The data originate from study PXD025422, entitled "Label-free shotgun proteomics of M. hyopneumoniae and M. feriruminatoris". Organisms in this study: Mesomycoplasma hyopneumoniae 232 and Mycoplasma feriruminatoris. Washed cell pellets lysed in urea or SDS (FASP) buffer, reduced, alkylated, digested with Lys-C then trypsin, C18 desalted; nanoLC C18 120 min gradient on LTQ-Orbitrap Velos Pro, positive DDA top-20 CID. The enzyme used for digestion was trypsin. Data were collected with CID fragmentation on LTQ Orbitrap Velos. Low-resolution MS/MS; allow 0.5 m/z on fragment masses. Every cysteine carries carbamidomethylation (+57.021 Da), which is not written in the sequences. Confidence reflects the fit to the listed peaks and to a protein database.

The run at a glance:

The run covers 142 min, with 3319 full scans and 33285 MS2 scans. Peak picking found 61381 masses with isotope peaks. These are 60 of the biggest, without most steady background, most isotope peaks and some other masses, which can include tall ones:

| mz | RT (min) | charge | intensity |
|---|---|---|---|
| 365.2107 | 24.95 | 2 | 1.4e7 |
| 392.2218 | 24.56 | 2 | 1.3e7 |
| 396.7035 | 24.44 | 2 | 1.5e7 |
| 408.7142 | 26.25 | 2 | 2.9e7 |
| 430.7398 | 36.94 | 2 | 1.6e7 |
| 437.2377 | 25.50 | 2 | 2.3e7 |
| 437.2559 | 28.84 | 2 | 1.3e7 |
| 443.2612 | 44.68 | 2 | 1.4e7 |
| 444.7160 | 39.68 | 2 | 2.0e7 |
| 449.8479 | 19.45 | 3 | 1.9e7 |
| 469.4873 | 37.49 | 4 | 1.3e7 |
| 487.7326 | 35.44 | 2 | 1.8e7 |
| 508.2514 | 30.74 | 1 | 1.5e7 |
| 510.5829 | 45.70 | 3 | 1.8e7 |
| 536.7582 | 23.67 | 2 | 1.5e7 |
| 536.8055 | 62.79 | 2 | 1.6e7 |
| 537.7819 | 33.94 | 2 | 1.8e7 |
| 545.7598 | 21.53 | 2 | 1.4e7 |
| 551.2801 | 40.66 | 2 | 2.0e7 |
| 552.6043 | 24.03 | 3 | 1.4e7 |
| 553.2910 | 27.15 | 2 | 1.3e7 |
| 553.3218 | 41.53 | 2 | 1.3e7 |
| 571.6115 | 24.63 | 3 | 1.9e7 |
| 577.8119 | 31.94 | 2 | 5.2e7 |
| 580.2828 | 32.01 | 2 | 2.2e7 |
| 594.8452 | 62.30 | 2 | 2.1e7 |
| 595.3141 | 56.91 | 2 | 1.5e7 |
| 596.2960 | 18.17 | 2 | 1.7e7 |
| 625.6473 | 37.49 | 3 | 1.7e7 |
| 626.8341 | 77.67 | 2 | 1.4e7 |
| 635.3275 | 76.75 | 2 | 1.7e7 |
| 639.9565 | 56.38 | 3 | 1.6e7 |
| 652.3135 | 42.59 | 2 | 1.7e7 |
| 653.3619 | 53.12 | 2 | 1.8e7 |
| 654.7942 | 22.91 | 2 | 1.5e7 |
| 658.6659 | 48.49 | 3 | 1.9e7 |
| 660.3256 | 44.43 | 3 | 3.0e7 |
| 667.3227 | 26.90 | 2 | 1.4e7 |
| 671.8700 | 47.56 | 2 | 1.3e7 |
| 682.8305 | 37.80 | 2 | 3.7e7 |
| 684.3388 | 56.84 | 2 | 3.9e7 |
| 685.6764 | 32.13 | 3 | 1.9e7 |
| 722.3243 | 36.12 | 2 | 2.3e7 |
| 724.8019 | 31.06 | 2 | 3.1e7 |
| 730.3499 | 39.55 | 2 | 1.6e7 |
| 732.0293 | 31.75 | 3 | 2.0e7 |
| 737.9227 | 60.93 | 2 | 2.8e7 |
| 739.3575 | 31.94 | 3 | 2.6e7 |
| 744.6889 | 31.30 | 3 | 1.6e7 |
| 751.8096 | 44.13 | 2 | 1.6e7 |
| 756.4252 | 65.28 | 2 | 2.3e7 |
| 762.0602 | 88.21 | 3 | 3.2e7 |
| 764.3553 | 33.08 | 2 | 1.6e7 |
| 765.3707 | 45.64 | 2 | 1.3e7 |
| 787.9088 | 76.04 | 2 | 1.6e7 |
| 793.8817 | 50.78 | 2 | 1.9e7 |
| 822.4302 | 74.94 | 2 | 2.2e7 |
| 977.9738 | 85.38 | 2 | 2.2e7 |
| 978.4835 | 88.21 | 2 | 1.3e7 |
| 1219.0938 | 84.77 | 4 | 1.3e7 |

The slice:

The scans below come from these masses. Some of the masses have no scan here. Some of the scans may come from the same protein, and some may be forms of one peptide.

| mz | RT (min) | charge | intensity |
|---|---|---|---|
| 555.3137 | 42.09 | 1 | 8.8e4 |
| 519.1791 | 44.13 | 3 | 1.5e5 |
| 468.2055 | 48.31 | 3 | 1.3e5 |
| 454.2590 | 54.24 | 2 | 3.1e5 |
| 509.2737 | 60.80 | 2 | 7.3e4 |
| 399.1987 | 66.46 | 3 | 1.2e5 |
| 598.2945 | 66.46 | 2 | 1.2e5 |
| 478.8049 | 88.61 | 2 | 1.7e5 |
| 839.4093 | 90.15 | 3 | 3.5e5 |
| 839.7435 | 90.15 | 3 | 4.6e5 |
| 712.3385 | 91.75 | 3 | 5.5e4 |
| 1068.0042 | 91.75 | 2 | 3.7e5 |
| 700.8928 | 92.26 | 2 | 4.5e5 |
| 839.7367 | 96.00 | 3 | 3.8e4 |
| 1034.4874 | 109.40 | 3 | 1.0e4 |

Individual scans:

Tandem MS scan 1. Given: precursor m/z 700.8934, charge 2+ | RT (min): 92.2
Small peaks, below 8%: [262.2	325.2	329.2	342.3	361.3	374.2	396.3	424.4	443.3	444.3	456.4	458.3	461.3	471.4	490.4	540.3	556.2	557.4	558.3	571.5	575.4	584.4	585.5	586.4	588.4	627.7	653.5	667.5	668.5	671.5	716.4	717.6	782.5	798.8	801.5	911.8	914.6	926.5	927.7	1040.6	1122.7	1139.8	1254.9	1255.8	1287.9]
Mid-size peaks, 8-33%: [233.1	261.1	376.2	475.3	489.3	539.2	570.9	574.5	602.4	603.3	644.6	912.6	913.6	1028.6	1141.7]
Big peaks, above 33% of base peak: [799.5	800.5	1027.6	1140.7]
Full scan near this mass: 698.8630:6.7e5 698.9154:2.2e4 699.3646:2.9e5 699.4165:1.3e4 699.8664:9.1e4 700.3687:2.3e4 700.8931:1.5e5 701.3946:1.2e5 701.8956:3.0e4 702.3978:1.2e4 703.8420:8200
Marked peaks: {"a2": 233.1, "b2": 261.1, "y2": 262.2, "y3": 361.3, "b3": 374.2, "y4-NH3": 458.3, "a4": 461.3, "b4-H2O": 471.4, "y4": 475.3, "b4": 489.3, "b4 isotope": 490.4, "y10^2+": 570.9, "a5": 574.5, "b5-H2O": 584.4, "y5": 588.4, "b5": 602.4, "b5 isotope": 603.3, "y11^2+": 644.6, "y6-H2O": 667.5, "b6": 716.4, "b6 isotope": 717.6, "y7-NH3": 782.5, "y7": 799.5, "y7 isotope": 800.5, "y8": 912.6, "y8 isotope": 913.6, "b8": 926.5, "b8 isotope": 927.7, "y9": 1027.6, "y9 isotope": 1028.6, "b9": 1040.6, "b10": 1139.8, "y10": 1140.7, "y10 isotope": 1141.7, "b11": 1254.9, "b11 isotope": 1255.8, "y11": 1287.9}
Candidates:
- IFLDINPLNVDK	99%

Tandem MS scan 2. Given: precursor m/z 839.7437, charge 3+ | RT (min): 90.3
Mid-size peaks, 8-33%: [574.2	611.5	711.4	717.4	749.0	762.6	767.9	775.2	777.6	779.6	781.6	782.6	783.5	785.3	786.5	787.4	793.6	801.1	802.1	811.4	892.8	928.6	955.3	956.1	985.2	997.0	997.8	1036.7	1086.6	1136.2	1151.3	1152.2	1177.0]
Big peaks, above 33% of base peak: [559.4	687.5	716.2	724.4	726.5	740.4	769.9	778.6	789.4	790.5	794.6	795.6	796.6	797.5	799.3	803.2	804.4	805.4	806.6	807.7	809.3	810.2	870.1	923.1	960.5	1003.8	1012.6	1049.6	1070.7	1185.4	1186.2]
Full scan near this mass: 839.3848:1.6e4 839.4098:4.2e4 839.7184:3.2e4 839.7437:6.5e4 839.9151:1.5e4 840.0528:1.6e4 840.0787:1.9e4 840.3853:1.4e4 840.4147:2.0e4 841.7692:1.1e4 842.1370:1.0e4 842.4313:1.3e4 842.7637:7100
Marked peaks: {"y5": 687.5, "y6-NH3": 785.3, "b15^2+": 801.1, "b18^2+": 997.0, "b9": 1036.7, "b19^2+": 1070.7, "b20^2+": 1136.2, "b21^2+": 1185.4}
Candidates:
- NNLKPDQLIAFGDSSNDYFMVK isolated at M+1	98%

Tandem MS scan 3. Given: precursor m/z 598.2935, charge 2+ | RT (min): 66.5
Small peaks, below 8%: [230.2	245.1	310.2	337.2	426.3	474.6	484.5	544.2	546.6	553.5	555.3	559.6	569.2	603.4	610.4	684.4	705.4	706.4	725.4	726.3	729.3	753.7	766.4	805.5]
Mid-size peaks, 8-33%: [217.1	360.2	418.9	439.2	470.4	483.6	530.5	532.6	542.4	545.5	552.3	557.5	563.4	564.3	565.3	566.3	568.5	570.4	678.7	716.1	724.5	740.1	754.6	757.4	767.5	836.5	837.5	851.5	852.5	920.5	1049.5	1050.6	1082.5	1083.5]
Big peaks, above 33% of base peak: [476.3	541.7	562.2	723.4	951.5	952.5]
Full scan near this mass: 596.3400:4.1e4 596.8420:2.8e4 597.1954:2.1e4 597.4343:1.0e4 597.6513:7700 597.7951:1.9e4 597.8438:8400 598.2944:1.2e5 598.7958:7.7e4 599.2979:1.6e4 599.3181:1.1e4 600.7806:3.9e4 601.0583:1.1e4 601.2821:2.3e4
Marked peaks: {"a2": 217.1, "b2": 245.1, "b3": 360.2, "y6^2+": 418.9, "y3": 439.2, "y7^2+": 476.3, "y8^2+": 541.7, "y4-NH3": 569.2, "b5": 610.4, "y5-H2O": 705.4, "y5-NH3": 706.4, "y5": 723.4, "y5 isotope": 724.5, "a6": 729.3, "b6": 757.4, "y6": 836.5, "b7": 920.5, "y7": 951.5, "y7 isotope": 952.5, "b8": 1049.5, "b8 isotope": 1050.6, "y8": 1082.5, "y8 isotope": 1083.5}
Candidates:
- IMDLHFYEK	99%

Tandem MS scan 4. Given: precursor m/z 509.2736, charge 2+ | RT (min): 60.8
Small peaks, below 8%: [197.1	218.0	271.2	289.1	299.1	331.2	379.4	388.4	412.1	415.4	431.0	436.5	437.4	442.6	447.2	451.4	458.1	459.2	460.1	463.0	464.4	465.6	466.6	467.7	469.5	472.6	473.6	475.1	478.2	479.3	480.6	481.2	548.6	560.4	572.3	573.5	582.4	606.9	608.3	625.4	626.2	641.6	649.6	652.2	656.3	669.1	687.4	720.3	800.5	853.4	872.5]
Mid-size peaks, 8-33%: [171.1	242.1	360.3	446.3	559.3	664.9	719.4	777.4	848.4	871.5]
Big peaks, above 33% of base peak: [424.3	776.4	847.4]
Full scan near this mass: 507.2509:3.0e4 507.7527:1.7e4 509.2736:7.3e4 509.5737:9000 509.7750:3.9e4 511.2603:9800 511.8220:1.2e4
Marked peaks: {"b2": 171.1, "b3": 242.1, "b4": 299.1, "y3": 331.2, "y6^2+": 360.3, "y8^2+": 424.3, "y4": 446.3, "y4 isotope": 447.2, "b5": 459.2, "y5": 559.3, "y5 isotope": 560.4, "b6": 572.3, "b6 isotope": 573.5, "b7": 687.4, "y6": 719.4, "y6 isotope": 720.3, "y7": 776.4, "y7 isotope": 777.4, "b8": 800.5, "y8": 847.4, "y8 isotope": 848.4, "b9-H2O": 853.4, "b9": 871.5, "b9 isotope": 872.5}
Candidates:
- GLAGCLDLAK	99%

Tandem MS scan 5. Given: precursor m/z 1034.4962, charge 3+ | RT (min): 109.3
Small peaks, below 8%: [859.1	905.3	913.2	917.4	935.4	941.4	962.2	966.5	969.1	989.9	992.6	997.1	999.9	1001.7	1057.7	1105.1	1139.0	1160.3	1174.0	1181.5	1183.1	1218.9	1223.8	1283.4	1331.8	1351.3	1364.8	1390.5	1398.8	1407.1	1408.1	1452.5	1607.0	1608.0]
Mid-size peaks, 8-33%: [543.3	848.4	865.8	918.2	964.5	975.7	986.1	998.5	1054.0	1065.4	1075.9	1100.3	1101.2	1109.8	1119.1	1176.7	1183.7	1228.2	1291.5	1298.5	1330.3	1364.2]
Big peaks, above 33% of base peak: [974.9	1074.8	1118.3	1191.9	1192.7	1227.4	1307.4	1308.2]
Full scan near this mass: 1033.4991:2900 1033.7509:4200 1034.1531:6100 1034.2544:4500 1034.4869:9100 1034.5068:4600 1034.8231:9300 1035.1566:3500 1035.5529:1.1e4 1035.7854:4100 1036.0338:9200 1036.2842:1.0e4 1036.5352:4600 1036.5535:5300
Marked peaks: {"y4": 543.3, "b8-H2O": 848.4, "y15^2+": 917.4, "b9-H2O": 935.4, "y16^2+": 974.9, "y18^2+": 1074.8, "y19-H2O^2+": 1109.8, "y19^2+": 1118.3, "y20-H2O^2+": 1183.1, "y10 or y20-NH3^2+": 1183.7, "y20^2+": 1191.9, "y21^2+": 1227.4, "y22-H2O^2+": 1298.5, "y22^2+": 1307.4, "y23^2+": 1364.2, "y24-H2O^2+": 1398.8}
Candidates:
- ATDSICAFSSLN(+0.98)NLFEFSSTNNHPWLK	45%
- ATDSICAFSSLNNLFEFSSTNNHPWLK isolated at M+1	25%
- ATDSICAFSSLNN(+0.98)LFEFSSTNNHPWLK	15%

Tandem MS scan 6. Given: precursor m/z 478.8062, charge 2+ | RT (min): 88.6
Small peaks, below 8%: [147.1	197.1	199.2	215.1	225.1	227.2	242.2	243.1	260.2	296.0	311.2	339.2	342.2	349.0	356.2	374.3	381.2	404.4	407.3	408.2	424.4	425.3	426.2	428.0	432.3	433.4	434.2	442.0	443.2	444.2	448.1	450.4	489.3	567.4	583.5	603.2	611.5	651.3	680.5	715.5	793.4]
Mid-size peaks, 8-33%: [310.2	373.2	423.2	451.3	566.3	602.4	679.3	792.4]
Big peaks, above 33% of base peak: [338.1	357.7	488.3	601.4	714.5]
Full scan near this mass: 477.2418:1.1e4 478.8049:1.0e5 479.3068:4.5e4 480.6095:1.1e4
Marked peaks: {"y1": 147.1, "a2": 215.1, "b2-H2O": 225.1, "b2": 243.1, "y2": 260.2, "b3-H2O": 338.1, "y6^2+": 357.7, "y3": 373.2, "y3 isotope": 374.3, "b4-H2O": 451.3, "y4": 488.3, "y4 isotope": 489.3, "b5-H2O": 566.3, "b5-H2O isotope": 567.4, "y5-H2O": 583.5, "y5": 601.4, "y5 isotope": 602.4, "b6-H2O": 679.3, "b6-H2O isotope": 680.5, "y6": 714.5, "y6 isotope": 715.5, "b7-H2O": 792.4, "b7-H2O isotope": 793.4}
Candidates:
- EIILDLIK	99%

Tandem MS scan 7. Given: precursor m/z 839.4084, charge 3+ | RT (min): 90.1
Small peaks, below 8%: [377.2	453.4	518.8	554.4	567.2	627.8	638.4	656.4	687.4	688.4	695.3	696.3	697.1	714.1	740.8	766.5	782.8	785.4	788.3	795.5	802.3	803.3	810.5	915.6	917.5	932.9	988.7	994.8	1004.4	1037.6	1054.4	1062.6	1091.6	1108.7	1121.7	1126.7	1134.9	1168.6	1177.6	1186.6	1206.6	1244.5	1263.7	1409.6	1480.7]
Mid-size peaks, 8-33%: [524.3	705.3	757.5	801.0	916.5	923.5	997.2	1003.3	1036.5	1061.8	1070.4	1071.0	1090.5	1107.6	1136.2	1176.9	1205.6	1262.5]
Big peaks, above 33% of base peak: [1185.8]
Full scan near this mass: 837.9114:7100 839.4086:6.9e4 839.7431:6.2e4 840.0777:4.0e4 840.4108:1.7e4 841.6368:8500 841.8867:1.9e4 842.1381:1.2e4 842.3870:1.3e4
Marked peaks: {"y3": 377.2, "b9^2+": 518.8, "y4": 524.3, "b10^2+": 554.4, "b5": 567.2, "b11^2+": 627.8, "b12^2+": 656.4, "y5": 687.4, "y5 isotope": 688.4, "y12-H2O^2+": 696.3, "y13^2+": 740.8, "b14^2+": 757.5, "y6-NH3": 785.4, "b15^2+": 801.0, "y6": 802.3, "y6 isotope": 803.3, "b7": 810.5, "b17^2+": 915.6, "y7": 916.5, "y7 isotope": 917.5, "b8": 923.5, "b18^2+": 997.2, "y8": 1003.3, "y8 isotope": 1004.4, "b9": 1036.5, "b9 isotope": 1037.6, "b19-H2O^2+ or b19-NH3^2+": 1061.8, "b19^2+": 1070.4, "y9": 1090.5, "y9 isotope": 1091.6, "b10": 1107.6, "b10 isotope": 1108.7, "b20^2+": 1136.2, "b21-H2O^2+ or b21-NH3^2+": 1176.9, "b21^2+": 1185.8, "y10": 1205.6, "y10 isotope": 1206.6, "y11-H2O": 1244.5, "y11": 1262.5, "y11 isotope": 1263.7, "y12": 1409.6, "y13": 1480.7}
Candidates:
- NNLKPDQLIAFGDSSNDYFMVK	99%

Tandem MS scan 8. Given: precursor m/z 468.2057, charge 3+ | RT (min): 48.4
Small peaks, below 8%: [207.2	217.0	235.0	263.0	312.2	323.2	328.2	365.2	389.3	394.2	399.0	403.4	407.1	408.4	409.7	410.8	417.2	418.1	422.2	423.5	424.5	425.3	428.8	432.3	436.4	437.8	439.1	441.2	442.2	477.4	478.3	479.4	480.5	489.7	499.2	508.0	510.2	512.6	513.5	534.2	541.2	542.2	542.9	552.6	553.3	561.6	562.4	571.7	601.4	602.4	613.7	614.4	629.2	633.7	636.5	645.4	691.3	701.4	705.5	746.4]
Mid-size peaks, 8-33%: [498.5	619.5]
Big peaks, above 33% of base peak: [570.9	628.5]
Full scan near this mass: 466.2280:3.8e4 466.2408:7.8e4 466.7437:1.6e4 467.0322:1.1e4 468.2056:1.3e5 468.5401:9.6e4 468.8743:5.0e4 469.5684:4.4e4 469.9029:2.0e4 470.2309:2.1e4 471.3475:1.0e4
Marked peaks: {"b2": 263.0, "y2": 312.2, "y3": 441.2, "y4 or y8^2+": 498.5, "y10^2+": 570.9, "y11-H2O^2+": 619.5, "y11^2+": 628.5, "y5": 645.4, "y6": 746.4}
Candidates:
- FDGSYSTFGEHR	99%

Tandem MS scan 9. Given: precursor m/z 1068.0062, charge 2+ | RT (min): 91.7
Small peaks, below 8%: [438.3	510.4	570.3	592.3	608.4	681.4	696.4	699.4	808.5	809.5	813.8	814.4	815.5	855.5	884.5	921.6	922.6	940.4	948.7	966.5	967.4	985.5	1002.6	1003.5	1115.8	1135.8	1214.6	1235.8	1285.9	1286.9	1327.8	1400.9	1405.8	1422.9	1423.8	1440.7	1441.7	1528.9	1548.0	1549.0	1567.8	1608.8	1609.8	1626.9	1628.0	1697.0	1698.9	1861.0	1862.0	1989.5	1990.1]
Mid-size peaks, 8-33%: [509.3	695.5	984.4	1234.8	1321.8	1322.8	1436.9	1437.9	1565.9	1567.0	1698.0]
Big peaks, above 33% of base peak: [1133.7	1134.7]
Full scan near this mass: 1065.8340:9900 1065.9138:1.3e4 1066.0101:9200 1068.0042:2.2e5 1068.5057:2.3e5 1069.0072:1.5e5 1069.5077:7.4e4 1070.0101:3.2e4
Marked peaks: {"y3": 438.3, "y4": 509.3, "y4 isotope": 510.4, "b5": 570.3, "y5": 608.4, "b6-H2O": 681.4, "y6": 695.5, "y6 isotope": 696.4, "b6": 699.4, "y7": 808.5, "y7 isotope": 809.5, "b7": 814.4, "b7 isotope": 815.5, "y8": 921.6, "y8 isotope": 922.6, "b9-H2O": 984.4, "b9-H2O isotope": 985.5, "b9": 1002.6, "b9 isotope": 1003.5, "y10-H2O": 1115.8, "y10": 1133.7, "y10 isotope": 1134.7, "b11": 1214.6, "y11": 1234.8, "y11 isotope": 1235.8, "y12": 1321.8, "y12 isotope": 1322.8, "b12": 1327.8, "y13": 1436.9, "y13 isotope": 1437.9, "b13": 1440.7, "y14-H2O": 1548.0, "y14-H2O isotope": 1549.0, "y14": 1565.9, "y14 isotope": 1567.0, "b15-H2O": 1608.8, "b15-H2O isotope": 1609.8, "b15": 1626.9, "b15 isotope": 1628.0, "y15": 1697.0, "b16": 1698.0, "b16 isotope": 1698.9, "b17": 1861.0, "b17 isotope": 1862.0}
Candidates:
- FGYAMEDSTPDLLSVAYQK	99%

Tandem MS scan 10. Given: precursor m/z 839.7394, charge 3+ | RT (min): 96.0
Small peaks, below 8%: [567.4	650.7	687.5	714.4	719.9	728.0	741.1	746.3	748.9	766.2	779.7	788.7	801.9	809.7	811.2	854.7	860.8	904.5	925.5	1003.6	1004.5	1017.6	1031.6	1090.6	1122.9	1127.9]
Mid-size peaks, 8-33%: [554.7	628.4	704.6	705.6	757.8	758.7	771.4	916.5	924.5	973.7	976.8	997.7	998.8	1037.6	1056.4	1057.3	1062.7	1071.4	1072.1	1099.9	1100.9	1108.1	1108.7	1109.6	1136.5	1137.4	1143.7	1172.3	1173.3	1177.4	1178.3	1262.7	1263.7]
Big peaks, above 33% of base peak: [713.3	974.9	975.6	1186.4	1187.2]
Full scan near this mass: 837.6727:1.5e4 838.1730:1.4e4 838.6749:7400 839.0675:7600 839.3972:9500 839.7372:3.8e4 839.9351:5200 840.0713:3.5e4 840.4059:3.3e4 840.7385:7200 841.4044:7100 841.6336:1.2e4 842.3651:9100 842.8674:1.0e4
Marked peaks: {"b11^2+": 628.4, "y5": 687.5, "y12^2+ or b13-H2O^2+": 705.6, "y13^2+": 741.1, "y7": 916.5, "b8": 924.5, "b8 isotope": 925.5, "b18^2+": 997.7, "y8": 1003.6, "b9": 1037.6, "b19^2+": 1071.4, "b10": 1108.7, "b10 isotope": 1109.6, "b20^2+": 1136.5, "b21^2+": 1186.4, "y11": 1262.7}
Candidates:
- N(+0.98)NLKPDQLIAFGDSSNDYFMVK	45%
- NN(+0.98)LKPDQLIAFGDSSNDYFMVK	35%
- NNLKPDQ(+0.98)LIAFGDSSNDYFMVK	15%

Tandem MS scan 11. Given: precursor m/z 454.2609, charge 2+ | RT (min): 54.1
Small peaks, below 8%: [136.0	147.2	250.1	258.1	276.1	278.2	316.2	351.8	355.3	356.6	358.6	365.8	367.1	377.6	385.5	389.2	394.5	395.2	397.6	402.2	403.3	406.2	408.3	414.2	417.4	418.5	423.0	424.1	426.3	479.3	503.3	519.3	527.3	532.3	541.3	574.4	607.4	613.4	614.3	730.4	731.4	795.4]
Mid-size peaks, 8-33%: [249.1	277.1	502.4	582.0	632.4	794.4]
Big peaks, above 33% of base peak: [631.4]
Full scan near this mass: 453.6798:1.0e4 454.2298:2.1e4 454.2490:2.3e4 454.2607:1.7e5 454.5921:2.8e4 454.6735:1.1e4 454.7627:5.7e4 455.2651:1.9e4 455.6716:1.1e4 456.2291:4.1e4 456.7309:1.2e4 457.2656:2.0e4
Marked peaks: {"imm(Y)": 136.0, "a2": 249.1, "b2": 277.1, "y5^2+": 316.2, "y3": 389.2, "b3": 406.2, "y4": 502.4, "y4 isotope": 503.3, "b4": 519.3, "y5-H2O": 613.4, "y5": 631.4, "b5": 632.4, "y6": 794.4, "y6 isotope": 795.4}
Candidates:
- LYEIIEK	99%

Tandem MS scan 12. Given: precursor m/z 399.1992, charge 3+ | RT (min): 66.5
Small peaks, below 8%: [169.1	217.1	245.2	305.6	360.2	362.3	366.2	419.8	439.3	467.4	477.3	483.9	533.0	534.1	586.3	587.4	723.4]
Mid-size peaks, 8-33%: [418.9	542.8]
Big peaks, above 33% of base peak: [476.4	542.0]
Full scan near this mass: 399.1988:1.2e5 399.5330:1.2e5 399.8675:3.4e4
Same neutral mass as scan 3, at another charge and at about the same time. Shared peaks include scan 3's b2, b3, y3, y5, y6^2+, y7^2+ and y8^2+.
Marked peaks: {"a2": 217.1, "b2": 245.2, "b3": 360.2, "y5^2+": 362.3, "y6^2+": 418.9, "y3": 439.3, "y7^2+": 476.4, "y8-H2O^2+": 533.0, "y8^2+": 542.0, "y4": 586.3, "y4 isotope": 587.4, "y5": 723.4}
Candidates:
- IMDLHFYEK	99%

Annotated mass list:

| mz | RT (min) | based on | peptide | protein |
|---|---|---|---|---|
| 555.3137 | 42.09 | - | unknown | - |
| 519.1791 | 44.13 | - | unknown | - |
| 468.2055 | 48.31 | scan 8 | FDGSYSTFGEHR | - |
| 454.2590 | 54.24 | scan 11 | LYEIIEK | mhp173 |
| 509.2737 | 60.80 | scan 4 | GLAGCLDLAK | mhp173 |
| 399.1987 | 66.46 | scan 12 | IMDLHFYEK | mhp173 |
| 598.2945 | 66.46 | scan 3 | IMDLHFYEK | mhp173 |
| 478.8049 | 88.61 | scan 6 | EIILDLIK | mhp173 |
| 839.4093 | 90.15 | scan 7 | NNLKPDQLIAFGDSSNDYFMVK | mhp173 |
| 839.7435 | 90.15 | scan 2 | NNLKPDQLIAFGDSSNDYFMVK isolated at M+1 | mhp173 |
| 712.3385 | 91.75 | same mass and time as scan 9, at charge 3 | FGYAMEDSTPDLLSVAYQK | mhp173 |
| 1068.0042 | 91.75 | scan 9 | FGYAMEDSTPDLLSVAYQK | mhp173 |
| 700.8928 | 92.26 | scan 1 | IFLDINPLNVDK | mhp173 |
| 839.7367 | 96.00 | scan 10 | N(+0.98)NLKPDQLIAFGDSSNDYFMVK (site uncertain) | mhp173 |
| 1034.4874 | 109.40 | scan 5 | ATDSICAFSSLN(+0.98)NLFEFSSTNNHPWLK (uncertain) | mhp173 |

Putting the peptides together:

- Scans 1, 2, 3, 4, 5, 6, 7, 9, 10, 11 and 12: 8 peptides of Uncharacterized protein (mhp173, Q601M9, Mesomycoplasma hyopneumoniae). These scans cover residues 45-54, 87-94, 98-124, 128-136, 142-148, 186-197, 208-229 and 233-251 of its 276 residues.